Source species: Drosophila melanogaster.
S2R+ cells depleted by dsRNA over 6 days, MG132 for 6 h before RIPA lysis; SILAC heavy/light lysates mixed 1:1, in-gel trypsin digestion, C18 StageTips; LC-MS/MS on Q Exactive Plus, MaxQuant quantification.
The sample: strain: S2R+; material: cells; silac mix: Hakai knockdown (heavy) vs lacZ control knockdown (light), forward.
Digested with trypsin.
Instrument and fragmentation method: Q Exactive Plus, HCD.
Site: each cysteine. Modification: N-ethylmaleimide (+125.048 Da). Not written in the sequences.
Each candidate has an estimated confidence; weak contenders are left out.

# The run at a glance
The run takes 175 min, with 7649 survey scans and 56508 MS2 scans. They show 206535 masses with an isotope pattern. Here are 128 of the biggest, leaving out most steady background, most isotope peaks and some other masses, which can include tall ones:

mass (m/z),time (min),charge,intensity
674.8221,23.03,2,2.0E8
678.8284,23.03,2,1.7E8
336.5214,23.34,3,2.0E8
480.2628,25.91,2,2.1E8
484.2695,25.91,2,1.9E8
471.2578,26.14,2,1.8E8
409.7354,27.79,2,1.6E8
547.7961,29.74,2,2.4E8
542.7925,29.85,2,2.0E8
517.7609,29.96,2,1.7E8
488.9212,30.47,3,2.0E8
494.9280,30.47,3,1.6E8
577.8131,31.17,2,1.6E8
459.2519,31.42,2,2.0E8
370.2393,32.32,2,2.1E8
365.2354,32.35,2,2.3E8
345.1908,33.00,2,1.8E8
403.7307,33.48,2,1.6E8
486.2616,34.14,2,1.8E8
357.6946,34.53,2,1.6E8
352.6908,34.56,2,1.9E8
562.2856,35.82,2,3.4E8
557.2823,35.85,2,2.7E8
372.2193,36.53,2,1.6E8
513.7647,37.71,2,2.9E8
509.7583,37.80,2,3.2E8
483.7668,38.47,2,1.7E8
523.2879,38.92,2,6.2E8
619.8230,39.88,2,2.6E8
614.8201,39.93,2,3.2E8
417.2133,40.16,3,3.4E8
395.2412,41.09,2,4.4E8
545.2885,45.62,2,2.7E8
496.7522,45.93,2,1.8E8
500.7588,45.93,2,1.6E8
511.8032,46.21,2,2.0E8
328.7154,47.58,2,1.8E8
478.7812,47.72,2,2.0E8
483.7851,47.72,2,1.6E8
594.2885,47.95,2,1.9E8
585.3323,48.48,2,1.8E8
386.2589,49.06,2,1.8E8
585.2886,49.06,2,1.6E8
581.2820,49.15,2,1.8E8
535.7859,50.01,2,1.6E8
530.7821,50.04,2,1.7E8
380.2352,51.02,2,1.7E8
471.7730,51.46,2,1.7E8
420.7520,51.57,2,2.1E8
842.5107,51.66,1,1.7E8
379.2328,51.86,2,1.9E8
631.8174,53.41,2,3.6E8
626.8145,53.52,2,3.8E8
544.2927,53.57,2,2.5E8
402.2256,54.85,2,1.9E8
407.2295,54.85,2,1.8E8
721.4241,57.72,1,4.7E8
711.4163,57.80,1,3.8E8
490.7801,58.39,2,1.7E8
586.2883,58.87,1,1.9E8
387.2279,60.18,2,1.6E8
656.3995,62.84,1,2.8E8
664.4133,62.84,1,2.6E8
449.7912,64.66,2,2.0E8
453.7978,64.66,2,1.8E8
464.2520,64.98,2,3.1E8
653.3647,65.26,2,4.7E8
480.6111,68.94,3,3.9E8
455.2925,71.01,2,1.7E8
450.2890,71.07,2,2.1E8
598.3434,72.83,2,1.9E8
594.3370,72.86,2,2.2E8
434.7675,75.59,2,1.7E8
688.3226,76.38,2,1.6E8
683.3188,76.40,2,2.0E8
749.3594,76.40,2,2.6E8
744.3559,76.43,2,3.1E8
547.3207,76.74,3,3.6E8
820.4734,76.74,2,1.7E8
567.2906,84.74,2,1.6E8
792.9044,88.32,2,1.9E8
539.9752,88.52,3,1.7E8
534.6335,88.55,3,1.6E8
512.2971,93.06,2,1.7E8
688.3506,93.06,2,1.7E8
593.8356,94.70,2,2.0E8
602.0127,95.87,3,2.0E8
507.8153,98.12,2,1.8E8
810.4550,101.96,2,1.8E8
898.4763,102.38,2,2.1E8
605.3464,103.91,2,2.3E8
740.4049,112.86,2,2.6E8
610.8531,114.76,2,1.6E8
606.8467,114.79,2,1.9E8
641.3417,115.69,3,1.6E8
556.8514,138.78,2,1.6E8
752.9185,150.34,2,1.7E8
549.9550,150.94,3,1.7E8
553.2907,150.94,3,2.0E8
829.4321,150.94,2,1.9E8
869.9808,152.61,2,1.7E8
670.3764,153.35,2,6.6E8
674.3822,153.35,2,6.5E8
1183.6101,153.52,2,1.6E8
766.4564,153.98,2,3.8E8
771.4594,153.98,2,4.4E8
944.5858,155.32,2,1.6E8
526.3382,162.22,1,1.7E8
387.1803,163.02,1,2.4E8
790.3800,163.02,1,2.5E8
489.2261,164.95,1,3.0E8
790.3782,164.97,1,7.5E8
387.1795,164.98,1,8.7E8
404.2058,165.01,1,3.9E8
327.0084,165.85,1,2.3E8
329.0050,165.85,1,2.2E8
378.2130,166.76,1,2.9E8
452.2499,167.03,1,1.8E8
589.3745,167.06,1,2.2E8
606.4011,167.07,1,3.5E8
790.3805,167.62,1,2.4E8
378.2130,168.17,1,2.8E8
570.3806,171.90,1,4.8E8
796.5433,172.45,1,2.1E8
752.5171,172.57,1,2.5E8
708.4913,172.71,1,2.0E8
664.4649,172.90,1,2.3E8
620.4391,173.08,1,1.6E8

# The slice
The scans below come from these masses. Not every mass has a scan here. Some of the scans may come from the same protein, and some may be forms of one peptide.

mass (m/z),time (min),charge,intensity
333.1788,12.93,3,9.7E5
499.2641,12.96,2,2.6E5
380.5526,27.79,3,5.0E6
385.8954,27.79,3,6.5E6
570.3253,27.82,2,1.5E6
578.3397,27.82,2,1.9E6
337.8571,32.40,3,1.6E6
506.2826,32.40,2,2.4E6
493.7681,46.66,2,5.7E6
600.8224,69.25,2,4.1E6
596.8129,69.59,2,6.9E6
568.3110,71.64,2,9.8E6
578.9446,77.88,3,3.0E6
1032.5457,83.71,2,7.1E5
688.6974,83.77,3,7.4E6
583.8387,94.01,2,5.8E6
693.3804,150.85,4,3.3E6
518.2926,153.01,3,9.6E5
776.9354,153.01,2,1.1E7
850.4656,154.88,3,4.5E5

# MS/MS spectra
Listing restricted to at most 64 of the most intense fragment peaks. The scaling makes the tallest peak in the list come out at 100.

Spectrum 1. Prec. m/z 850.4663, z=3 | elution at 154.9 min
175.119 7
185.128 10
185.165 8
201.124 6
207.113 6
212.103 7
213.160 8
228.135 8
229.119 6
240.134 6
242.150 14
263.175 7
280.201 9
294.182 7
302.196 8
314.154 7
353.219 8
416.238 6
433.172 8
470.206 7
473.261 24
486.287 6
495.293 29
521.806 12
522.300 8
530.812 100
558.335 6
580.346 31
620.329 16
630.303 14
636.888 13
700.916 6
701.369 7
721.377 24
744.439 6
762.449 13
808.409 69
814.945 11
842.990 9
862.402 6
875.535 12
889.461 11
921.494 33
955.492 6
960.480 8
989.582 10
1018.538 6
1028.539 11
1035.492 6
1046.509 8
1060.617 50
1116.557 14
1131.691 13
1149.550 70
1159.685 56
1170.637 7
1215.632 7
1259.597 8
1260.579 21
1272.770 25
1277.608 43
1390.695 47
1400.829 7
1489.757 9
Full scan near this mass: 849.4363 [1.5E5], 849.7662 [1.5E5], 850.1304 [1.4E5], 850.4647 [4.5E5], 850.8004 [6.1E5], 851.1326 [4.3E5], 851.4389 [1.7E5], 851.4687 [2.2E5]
Best hit: LR[Label:13C(6)15N(4)]PNLGTLNAVLQCISTFGNFK[Label:13C(6)15N(2)]
Match probability: 99%
Fragment ions: 185.165 VL-CO internal, 201.124 IS internal, 212.103 PN internal, 213.160 VL internal, 228.135 NL internal, 242.150 LQ internal, 263.175 b2-NH3, 280.201 b2, 294.182 b5-NH3++, 302.196 y2, 416.238 y3, 470.206 LQC internal, 473.261 y4, 486.287 b9-H2O++, 495.293 b9++, 521.806 b10-H2O++, 522.300 b10-NH3++, 530.812 b10++, 580.346 b11++, 620.329 y5, 630.303 y10-H2O++, 636.888 b12++, 700.916 b13++, 721.377 y6, 744.439 b7-H2O, 762.449 b7, 808.409 y7, 814.945 b14++, 875.535 b8, 921.494 y8, 989.582 b9, 1060.617 b10, 1131.691 a11, 1149.550 y9, 1159.685 b11, 1259.597 y10-H2O, 1260.579 y10-NH3, 1272.770 b12, 1277.608 y10, 1390.695 y11, 1400.829 b13, 1489.757 y12

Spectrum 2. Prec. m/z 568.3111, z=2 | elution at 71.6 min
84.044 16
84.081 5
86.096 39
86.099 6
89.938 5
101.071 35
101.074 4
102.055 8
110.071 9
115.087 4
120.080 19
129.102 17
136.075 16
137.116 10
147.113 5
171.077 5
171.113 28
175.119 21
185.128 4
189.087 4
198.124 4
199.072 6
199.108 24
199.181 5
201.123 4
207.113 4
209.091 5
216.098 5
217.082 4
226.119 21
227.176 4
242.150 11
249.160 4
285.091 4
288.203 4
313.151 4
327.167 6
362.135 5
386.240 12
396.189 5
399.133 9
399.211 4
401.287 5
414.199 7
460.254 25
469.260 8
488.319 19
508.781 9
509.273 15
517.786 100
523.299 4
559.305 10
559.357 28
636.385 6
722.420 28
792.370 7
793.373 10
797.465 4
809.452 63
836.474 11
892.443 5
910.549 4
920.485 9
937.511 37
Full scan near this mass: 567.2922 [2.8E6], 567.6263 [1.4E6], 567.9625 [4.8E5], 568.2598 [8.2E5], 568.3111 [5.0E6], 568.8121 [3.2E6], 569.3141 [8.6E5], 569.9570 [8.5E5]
Best hit: TPQSYASLIR
Match probability: 99%
Fragment ions: 84.044 immonium Q-NH3, 86.096 immonium L/I, 101.071 immonium Q, 136.075 immonium Y, 171.113 a2, 175.119 y1, 198.124 PQ-CO internal, 199.108 b2, 199.181 LI-CO internal, 201.123 SL internal, 216.098 QS internal, 226.119 PQ internal, 227.176 LI internal, 288.203 y2, 313.151 PQS internal, 327.167 b3, 396.189 b4-H2O, 401.287 y3, 414.199 b4, 460.254 y8-H2O++, 469.260 y8++, 488.319 y4, 508.781 y9-H2O++, 509.273 y9-NH3++, 517.786 y9++, 559.305 precursor-H2O++, 559.357 y5, 722.420 y6, 809.452 y7, 920.485 y8-NH3, 937.511 y8

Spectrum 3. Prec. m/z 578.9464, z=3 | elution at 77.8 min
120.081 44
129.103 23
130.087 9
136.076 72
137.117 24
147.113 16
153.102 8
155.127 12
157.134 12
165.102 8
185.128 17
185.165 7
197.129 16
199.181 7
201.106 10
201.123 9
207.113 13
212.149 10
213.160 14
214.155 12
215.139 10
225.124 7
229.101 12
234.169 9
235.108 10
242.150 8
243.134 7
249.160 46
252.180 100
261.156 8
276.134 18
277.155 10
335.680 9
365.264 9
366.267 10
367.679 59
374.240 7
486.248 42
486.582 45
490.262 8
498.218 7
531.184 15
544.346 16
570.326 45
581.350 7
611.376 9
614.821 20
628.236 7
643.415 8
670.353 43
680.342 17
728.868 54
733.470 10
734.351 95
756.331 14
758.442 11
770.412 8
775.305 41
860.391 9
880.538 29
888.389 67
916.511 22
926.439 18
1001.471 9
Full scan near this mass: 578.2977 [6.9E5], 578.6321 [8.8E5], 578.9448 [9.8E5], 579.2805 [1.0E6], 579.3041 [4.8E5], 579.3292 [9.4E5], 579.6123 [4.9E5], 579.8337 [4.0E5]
Best hit: YHDDPFLIPM[Oxidation]SNAAK
Match probability: 98%
Fragment ions: 120.081 immonium F, 129.103 y1-H2O, 130.087 y1-NH3, 136.076 immonium Y, 147.113 y1, 201.123 y2-NH3, 335.680 y7-CH4SO++, 367.679 y7++, 490.262 y5, 531.184 b4, 628.236 b5, 670.353 y7-CH4SO, 734.351 y7, 775.305 b6, 860.391 a7, 888.389 b7, 1001.471 b8

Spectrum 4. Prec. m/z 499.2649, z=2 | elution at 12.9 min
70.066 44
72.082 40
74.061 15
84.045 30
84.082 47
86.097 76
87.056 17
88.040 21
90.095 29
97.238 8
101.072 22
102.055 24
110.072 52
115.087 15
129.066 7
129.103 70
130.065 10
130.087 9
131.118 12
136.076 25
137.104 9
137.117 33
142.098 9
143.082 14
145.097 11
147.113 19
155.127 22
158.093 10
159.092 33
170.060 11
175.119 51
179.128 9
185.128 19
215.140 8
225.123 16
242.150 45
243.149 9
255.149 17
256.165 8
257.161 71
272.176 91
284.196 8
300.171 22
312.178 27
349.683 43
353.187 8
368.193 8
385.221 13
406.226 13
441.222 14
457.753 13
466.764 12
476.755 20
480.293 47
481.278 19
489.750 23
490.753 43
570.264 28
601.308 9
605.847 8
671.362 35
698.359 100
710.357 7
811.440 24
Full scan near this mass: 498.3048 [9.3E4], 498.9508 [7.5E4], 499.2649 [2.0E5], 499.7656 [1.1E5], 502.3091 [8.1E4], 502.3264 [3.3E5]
Best hit: WIKEEHR
Match probability: 99%
Fragment ions: 84.045 immonium E-H2O, 84.082 immonium K-NH3, 86.097 immonium L/I, 102.055 immonium E, 110.072 immonium H, 158.093 y1-NH3, 159.092 immonium W, 175.119 y1, 272.176 a2, 300.171 b2, 312.178 y2, 349.683 y5++, 406.226 y6++, 441.222 y3, 490.753 precursor-NH3++, 570.264 y4, 698.359 y5, 811.440 y6

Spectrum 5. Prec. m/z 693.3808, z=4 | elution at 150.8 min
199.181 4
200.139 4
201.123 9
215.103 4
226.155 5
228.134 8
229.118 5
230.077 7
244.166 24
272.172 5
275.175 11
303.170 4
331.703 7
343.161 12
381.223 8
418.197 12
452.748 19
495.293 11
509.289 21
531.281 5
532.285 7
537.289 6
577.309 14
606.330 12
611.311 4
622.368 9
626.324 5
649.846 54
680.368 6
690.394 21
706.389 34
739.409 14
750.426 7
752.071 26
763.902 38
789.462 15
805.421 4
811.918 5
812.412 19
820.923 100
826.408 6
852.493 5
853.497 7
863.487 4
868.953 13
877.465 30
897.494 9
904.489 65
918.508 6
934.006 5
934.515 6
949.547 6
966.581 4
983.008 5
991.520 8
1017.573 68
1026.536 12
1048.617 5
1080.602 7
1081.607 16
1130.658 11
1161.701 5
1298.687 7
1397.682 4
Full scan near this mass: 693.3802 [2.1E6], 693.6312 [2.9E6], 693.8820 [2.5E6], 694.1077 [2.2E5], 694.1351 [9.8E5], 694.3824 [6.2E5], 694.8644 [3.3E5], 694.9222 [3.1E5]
Best hit: GPVSHVIVDILNDISGKEFQIQHPK
Match probability: 99%
Fragment ions: 200.139 LN-CO internal, 201.123 IS internal, 215.103 VD internal, 226.155 a3, 228.134 LN internal, 229.118 DI internal, 230.077 ND internal, 244.166 y2, 303.170 y5-NH3++, 343.161 LND internal, 381.223 y3, 452.748 b9++, 509.289 y4, 577.309 b6, 606.330 y10++, 622.368 y5, 649.846 y11++, 680.368 b13++, 690.394 b7, 706.389 y12++, 750.426 y6, 763.902 y13++, 789.462 b8, 811.918 y14-H2O++, 812.412 y14-NH3++, 820.923 y14++, 868.953 y15-NH3++, 877.465 y15++, 897.494 y7, 904.489 b9, 934.006 y16++, 934.515 y16++ isotope, 983.008 y17-NH3++, 991.520 y17++, 1017.573 b10, 1026.536 y8, 1130.658 b11, 1298.687 y11

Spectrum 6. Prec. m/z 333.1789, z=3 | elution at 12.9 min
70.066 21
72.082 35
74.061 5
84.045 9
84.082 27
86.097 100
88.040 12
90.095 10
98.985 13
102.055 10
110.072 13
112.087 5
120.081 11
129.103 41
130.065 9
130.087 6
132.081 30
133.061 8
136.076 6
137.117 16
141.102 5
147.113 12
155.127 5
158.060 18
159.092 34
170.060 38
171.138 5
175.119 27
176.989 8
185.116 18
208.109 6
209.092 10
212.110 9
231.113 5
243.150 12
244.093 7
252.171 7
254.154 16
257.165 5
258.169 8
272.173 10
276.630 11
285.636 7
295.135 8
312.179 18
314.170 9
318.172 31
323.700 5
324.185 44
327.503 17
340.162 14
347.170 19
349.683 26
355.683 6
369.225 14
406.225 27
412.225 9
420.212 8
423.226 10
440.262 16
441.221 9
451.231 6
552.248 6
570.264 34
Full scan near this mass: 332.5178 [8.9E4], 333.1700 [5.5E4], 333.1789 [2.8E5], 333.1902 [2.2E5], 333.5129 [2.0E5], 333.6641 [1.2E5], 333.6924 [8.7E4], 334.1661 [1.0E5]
The same neutral mass as scan 4, in a different charge state and at about the same time. Recurring here: that scan's y1, y2, y3, y4, y5++ and y6++.
Best hit: WIKEEHR
Match probability: 99%
Fragment ions: 84.045 immonium E-H2O, 84.082 immonium K-NH3, 86.097 immonium L/I, 102.055 immonium E, 110.072 immonium H, 112.087 immonium R-NH3, 159.092 immonium W, 175.119 y1, 212.110 y3-H2O++, 272.173 a2, 276.630 y4-H2O++, 285.636 y4++, 312.179 y2, 327.503 precursor-NH3+++, 349.683 y5++, 406.225 y6++, 441.221 y3, 552.248 y4-H2O, 570.264 y4

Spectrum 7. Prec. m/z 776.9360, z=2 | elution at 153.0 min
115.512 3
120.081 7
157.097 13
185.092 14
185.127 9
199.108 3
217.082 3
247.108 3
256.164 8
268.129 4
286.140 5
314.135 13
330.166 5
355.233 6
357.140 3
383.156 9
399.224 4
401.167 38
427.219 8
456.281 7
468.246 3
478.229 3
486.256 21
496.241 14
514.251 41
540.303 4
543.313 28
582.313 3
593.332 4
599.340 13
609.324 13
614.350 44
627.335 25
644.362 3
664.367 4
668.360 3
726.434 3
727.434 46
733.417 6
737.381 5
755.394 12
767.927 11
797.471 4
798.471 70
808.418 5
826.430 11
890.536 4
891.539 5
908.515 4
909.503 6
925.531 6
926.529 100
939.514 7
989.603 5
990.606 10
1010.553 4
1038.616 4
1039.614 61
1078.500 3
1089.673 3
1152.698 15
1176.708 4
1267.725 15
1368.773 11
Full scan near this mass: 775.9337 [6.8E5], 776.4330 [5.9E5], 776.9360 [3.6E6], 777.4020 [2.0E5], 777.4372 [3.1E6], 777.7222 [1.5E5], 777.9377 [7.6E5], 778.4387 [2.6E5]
Best hit: SPTDLLQALASTVAR[Label:13C(6)15N(4)]
Match probability: 99%
Fragment ions: 157.097 a2, 185.092 b2, 185.127 y1, 199.108 PT internal, 217.082 TD internal, 256.164 y2, 268.129 b3-H2O, 286.140 b3, 314.135 PTD internal, 330.166 TDL internal, 355.233 y3, 383.156 b4-H2O, 401.167 b4, 427.219 PTDL internal, 456.281 y4, 486.256 a5, 496.241 b5-H2O, 514.251 b5, 540.303 PTDLL internal, 543.313 y5, 599.340 a6, 609.324 b6-H2O, 614.350 y6, 627.335 b6, 668.360 PTDLLQ internal, 727.434 y7, 733.417 y14++, 737.381 b7-H2O, 755.394 b7, 767.927 precursor-H2O++, 798.471 y8, 808.418 b8-H2O, 826.430 b8, 908.515 y9-H2O, 909.503 y9-NH3, 926.529 y9, 939.514 b9, 1010.553 b10, 1039.614 y10, 1152.698 y11, 1267.725 y12, 1368.773 y13

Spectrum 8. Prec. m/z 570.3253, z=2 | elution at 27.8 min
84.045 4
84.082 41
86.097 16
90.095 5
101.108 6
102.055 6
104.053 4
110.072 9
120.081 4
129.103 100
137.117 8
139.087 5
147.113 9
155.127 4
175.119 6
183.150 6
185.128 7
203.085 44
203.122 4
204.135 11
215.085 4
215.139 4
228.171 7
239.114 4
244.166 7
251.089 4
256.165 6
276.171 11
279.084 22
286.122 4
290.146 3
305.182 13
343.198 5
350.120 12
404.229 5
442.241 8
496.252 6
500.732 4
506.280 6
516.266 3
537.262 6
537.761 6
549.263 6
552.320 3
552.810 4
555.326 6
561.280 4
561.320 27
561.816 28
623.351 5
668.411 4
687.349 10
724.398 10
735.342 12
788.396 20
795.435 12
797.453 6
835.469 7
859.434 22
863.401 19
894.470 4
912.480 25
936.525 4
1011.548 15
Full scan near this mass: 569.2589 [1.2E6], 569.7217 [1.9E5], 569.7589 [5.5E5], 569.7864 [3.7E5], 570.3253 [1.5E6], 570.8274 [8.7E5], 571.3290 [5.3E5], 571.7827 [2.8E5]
Best hit: KVDELLHTGK
Match probability: 99%
Fragment ions: 84.045 immonium E-H2O, 84.082 immonium K-NH3, 86.097 immonium L/I, 101.108 a1, 102.055 immonium E, 110.072 immonium H, 129.103 y1-H2O, 147.113 y1, 204.135 y2, 228.171 b2, 305.182 y3, 343.198 b3, 442.241 y4, 506.280 y9++, 555.326 y5, 561.320 precursor-H2O++, 561.816 precursor-NH3++, 668.411 y6, 797.453 y7, 835.469 b7, 894.470 y8-H2O, 912.480 y8, 936.525 b8, 1011.548 y9

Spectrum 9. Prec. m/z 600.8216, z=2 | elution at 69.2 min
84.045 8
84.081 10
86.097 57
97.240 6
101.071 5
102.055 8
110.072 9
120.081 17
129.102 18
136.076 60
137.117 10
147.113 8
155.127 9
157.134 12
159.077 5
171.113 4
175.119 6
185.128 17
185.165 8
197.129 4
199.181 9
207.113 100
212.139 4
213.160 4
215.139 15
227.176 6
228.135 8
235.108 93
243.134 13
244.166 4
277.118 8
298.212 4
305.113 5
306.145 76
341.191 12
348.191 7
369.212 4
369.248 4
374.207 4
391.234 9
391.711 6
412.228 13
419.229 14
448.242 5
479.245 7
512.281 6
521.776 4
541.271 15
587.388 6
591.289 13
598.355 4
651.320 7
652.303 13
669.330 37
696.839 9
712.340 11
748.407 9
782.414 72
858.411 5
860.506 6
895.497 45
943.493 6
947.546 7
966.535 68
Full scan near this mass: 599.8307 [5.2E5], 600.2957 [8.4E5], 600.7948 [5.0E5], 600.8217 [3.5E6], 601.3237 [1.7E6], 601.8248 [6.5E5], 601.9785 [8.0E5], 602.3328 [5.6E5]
Best hit: AYALLQEAGEK[Label:13C(6)15N(2)]
Match probability: 99%
Fragment ions: 84.045 immonium E-H2O, 86.097 immonium L/I, 101.071 immonium Q, 102.055 immonium E, 136.076 immonium Y, 137.117 y1-H2O, 155.127 y1, 157.134 AL-CO internal, 185.128 AL internal, 199.181 LL-CO internal, 207.113 a2, 227.176 LL internal, 235.108 b2, 298.212 ALL internal, 306.145 b3, 341.191 y3, 348.191 YAL internal, 391.234 a4, 391.711 y7++, 412.228 y4, 419.229 b4, 541.271 y5, 651.320 y6-H2O, 652.303 y6-NH3, 669.330 y6, 782.414 y7, 895.497 y8, 966.535 y9

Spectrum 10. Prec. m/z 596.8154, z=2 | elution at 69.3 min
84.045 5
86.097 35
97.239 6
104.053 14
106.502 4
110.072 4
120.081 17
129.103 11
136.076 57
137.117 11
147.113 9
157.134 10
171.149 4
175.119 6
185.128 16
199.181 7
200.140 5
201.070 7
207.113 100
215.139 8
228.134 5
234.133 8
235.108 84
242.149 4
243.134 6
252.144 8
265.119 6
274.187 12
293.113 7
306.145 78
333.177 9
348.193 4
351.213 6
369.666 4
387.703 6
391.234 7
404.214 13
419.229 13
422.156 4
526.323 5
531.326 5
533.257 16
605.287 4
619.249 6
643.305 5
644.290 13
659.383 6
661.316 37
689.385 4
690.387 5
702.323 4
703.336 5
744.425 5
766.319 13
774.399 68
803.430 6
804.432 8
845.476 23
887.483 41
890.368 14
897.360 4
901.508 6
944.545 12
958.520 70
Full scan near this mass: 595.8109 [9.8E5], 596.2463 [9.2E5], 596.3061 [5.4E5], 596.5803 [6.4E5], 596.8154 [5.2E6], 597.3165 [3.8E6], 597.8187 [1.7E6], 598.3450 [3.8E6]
Against scan 9, the neutral mass is about 8.01 Da lighter. Shared peaks include that scan's b2, b3 and b4. Moved by the same mass: that scan's y1 to 147.113, y3 to 333.177, y4 to 404.214, y5 to 533.257, y6 to 661.316.
Best hit: AYALLQEAGEK
Match probability: 99%
Fragment ions: 84.045 immonium E-H2O, 86.097 immonium L/I, 129.103 y1-H2O, 136.076 immonium Y, 147.113 y1, 157.134 AL-CO internal, 185.128 AL internal, 207.113 a2, 235.108 b2, 242.149 LQ internal, 306.145 b3, 333.177 y3, 348.193 YAL internal, 387.703 y7++, 391.234 a4, 404.214 y4, 419.229 b4, 533.257 y5, 643.305 y6-H2O, 644.290 y6-NH3, 661.316 y6, 774.399 y7, 887.483 y8, 958.520 y9

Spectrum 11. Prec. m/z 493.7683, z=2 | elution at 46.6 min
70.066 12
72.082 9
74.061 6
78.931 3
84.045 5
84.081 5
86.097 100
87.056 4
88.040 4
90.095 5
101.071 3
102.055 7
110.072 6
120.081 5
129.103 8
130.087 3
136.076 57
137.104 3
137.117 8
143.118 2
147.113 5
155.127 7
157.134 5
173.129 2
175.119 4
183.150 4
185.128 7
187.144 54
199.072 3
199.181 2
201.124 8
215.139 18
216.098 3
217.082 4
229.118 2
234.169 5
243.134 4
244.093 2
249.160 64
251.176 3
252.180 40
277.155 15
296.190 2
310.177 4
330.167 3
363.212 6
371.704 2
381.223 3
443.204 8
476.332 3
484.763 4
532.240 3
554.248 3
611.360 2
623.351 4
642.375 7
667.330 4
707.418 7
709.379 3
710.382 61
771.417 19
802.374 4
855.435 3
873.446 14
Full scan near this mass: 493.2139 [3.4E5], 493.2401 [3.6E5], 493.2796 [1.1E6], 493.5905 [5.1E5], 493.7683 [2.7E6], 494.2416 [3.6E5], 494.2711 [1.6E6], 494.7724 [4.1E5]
Best hit: LYSEIEPK[Label:13C(6)15N(2)]
Match probability: 99%
Fragment ions: 70.066 immonium P, 84.045 immonium E-H2O, 86.097 immonium L/I, 102.055 immonium E, 136.076 immonium Y, 137.117 y1-H2O, 155.127 y1, 199.072 SE-H2O internal, 215.139 EI-CO internal, 217.082 SE internal, 234.169 y2-H2O, 243.134 EI internal, 249.160 a2, 252.180 y2, 277.155 b2, 330.167 SEI internal, 363.212 y3-H2O, 381.223 y3, 484.763 precursor-H2O++, 623.351 y5, 710.382 y6, 855.435 y7-H2O, 873.446 y7

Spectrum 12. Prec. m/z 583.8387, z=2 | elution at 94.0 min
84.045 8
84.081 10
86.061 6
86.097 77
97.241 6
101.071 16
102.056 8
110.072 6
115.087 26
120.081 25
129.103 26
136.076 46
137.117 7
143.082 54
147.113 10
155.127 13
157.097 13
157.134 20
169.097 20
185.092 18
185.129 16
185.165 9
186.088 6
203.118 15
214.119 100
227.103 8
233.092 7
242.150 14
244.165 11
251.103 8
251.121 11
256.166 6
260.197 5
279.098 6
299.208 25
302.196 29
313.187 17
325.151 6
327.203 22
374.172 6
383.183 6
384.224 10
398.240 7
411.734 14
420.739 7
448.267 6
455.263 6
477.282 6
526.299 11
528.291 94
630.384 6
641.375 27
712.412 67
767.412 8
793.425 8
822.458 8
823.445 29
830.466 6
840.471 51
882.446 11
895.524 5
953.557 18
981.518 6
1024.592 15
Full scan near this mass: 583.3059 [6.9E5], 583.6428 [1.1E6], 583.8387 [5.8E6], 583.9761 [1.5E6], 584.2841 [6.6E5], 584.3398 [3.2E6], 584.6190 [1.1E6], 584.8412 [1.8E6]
Best hit: AAALQALPEFK[Label:13C(6)15N(2)]
Match probability: 99%
Fragment ions: 84.045 immonium E-H2O, 86.097 immonium L/I, 101.071 immonium Q, 102.056 immonium E, 115.087 a2, 120.081 immonium F, 137.117 y1-H2O, 143.082 b2, 155.127 y1, 157.134 AL-CO internal, 185.129 AL internal, 214.119 b3, 227.103 PE internal, 242.150 LQ internal, 256.166 AAL internal, 299.208 a4, 302.196 y2, 313.187 ALQ internal, 327.203 b4, 374.172 PEF internal, 384.224 AALQ internal, 411.734 y7-H2O++, 420.739 y7++, 455.263 b5, 477.282 y8++, 526.299 b6, 528.291 y4, 641.375 y5, 712.412 y6, 822.458 y7-H2O, 823.445 y7-NH3, 840.471 y7, 953.557 y8, 1024.592 y9

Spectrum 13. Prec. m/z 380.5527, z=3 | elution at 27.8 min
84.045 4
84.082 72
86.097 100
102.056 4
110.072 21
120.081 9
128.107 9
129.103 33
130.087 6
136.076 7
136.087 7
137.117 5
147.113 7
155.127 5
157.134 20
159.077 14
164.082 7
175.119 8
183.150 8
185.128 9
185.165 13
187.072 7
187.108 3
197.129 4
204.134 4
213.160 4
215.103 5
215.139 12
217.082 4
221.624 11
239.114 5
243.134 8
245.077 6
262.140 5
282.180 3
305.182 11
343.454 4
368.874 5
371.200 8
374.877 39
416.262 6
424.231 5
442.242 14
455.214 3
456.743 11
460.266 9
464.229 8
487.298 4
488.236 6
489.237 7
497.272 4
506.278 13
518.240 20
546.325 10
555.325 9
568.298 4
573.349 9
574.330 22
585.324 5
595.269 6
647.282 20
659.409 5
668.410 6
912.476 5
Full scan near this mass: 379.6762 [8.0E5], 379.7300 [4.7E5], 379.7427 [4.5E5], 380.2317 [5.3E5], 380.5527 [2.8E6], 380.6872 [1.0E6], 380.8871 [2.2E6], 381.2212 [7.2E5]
Same neutral mass as scan 8, at another charge and at about the same time. The peaks in common include that scan's y1, y2, y3, y4, y5, y6, y8 and y9++.
Best hit: KVDELLHTGK
Match probability: 99%
Fragment ions: 84.045 immonium E-H2O, 84.082 immonium K-NH3, 86.097 immonium L/I, 102.056 immonium E, 110.072 immonium H, 129.103 y1-H2O, 130.087 y1-NH3, 147.113 y1, 187.108 y2-NH3, 204.134 y2, 221.624 y4++, 305.182 y3, 374.877 precursor-NH3+++, 424.231 y4-H2O, 442.242 y4, 455.214 b4-NH3, 456.743 y8++, 497.272 b9++, 506.278 y9++, 555.325 y5, 568.298 b5-NH3, 585.324 b5, 668.410 y6, 912.476 y8

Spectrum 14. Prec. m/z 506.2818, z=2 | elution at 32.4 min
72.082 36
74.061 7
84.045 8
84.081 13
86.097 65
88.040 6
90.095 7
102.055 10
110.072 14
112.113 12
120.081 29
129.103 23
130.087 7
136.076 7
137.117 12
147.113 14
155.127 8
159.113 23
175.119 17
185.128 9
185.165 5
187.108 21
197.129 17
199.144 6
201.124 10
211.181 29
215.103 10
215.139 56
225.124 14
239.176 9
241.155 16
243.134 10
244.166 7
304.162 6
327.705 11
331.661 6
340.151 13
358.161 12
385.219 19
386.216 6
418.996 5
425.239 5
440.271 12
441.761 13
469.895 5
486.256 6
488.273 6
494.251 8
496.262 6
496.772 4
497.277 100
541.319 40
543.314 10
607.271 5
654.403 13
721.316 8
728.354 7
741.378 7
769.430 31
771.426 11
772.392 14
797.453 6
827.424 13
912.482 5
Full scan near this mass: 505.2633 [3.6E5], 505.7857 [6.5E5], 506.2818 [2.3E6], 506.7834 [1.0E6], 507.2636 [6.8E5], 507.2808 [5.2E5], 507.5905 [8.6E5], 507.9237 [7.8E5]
Compared with scan 8, the neutral mass is about 128.09 Da lighter. Shared peaks include that scan's y1, y7 and y8.
Best hit: VDELLHTGK
Match probability: 85%
Fragment ions: 72.082 immonium V, 74.061 immonium T, 84.045 immonium E-H2O, 84.081 immonium K-NH3, 86.097 immonium L/I, 88.040 immonium D, 102.055 immonium E, 110.072 immonium H, 129.103 y1-H2O, 130.087 y1-NH3, 147.113 y1, 187.108 a2, 215.103 b2, 340.151 DEL-H2O internal, 358.161 DEL internal, 497.277 precursor-H2O++, 797.453 y7, 912.482 y8

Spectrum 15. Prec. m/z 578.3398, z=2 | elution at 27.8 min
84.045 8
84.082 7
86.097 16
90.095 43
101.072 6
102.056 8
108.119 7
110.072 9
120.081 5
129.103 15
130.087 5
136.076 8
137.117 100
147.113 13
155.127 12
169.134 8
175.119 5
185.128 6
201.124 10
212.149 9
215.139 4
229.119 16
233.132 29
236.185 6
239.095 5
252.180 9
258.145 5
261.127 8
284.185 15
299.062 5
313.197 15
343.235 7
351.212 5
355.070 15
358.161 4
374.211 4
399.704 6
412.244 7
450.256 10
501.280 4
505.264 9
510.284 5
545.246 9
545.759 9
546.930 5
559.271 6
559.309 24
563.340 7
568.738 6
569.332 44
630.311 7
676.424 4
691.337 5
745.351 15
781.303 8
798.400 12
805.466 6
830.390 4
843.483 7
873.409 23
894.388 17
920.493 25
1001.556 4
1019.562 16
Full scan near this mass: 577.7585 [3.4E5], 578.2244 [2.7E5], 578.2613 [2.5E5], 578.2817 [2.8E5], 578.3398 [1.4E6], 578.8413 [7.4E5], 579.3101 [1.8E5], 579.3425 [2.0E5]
Best hit: K[Label:13C(6)15N(2)]VDELLHTGK[Label:13C(6)15N(2)]
Match probability: 99%
Fragment ions: 84.045 immonium E-H2O, 86.097 immonium L/I, 102.056 immonium E, 110.072 immonium H, 137.117 y1-H2O, 155.127 y1, 212.149 y2, 236.185 b2, 313.197 y3, 351.212 b3, 358.161 DEL internal, 450.256 y4, 501.280 b9++, 510.284 y9++, 563.340 y5, 569.332 precursor-H2O++, 676.424 y6, 805.466 y7, 843.483 b7, 920.493 y8, 1001.556 b9, 1019.562 y9

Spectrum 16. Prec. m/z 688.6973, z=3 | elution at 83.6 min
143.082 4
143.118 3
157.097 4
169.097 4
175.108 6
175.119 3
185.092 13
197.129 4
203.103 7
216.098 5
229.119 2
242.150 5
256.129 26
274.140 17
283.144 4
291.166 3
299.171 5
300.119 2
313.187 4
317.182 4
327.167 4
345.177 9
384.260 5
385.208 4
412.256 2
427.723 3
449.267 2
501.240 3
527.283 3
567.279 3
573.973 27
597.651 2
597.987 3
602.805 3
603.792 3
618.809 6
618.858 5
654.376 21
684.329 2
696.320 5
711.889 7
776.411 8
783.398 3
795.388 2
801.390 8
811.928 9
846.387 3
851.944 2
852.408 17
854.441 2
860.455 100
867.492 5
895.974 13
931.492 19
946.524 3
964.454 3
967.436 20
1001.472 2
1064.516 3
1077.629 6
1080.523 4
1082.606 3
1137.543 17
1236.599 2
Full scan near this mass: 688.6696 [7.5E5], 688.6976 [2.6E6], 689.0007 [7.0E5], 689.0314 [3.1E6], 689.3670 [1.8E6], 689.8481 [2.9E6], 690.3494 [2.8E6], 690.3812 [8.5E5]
Best hit: TTAAPAEDAPIEIPNRIER
Match probability: 99%
Fragment ions: 143.082 AA internal, 169.097 AP internal, 175.108 a2, 175.119 y1, 185.092 b2-H2O, 203.103 b2, 256.129 b3-H2O, 274.140 b3, 317.182 a4, 327.167 b4-H2O, 345.177 b4, 449.267 y7++, 597.651 y16+++, 597.987 y16+++ isotope, 618.858 y10++, 654.376 y11++, 711.889 y12++, 776.411 y13++, 811.928 y14++, 851.944 y15-NH3++, 860.455 y15++, 895.974 y16++, 931.492 y17++

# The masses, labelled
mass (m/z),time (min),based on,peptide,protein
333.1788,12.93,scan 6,WIKEEHR,Ptcd3
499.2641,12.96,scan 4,WIKEEHR,Ptcd3
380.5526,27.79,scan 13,KVDELLHTGK,Ptcd3
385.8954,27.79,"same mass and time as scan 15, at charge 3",K[Label:13C(6)15N(2)]VDELLHTGK[Label:13C(6)15N(2)],Ptcd3
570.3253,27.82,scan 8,KVDELLHTGK,Ptcd3
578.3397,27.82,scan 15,K[Label:13C(6)15N(2)]VDELLHTGK[Label:13C(6)15N(2)],Ptcd3
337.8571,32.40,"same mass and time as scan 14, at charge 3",VDELLHTGK,Ptcd3
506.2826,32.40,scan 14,VDELLHTGK,Ptcd3
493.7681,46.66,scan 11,LYSEIEPK[Label:13C(6)15N(2)],Ptcd3
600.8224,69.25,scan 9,AYALLQEAGEK[Label:13C(6)15N(2)],Ptcd3
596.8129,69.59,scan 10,AYALLQEAGEK,Ptcd3
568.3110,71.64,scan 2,TPQSYASLIR,Ptcd3
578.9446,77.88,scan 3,YHDDPFLIPM[Oxidation]SNAAK,Ptcd3
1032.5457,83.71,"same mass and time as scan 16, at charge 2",TTAAPAEDAPIEIPNRIER,Ptcd3
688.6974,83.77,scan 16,TTAAPAEDAPIEIPNRIER,Ptcd3
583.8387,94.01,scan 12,AAALQALPEFK[Label:13C(6)15N(2)],Ptcd3
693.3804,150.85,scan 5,GPVSHVIVDILNDISGKEFQIQHPK,Ptcd3
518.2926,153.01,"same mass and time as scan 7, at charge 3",SPTDLLQALASTVAR[Label:13C(6)15N(4)],Ptcd3
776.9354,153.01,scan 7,SPTDLLQALASTVAR[Label:13C(6)15N(4)],Ptcd3
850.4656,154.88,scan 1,LR[Label:13C(6)15N(4)]PNLGTLNAVLQCISTFGNFK[Label:13C(6)15N(2)],Ptcd3

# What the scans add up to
- Scans 1, 2, 3, 4, 5, 6, 7, 8, 9, 10, 11, 12, 13, 14, 15 and 16: 12 peptides of Small ribosomal subunit protein mS39 (Ptcd3, A1Z9A8). These scans cover residues 27-60, 69-83, 99-105, 217-234, 245-255, 297-318, 322-332, 355-379 and 403-412 of its 652 residues.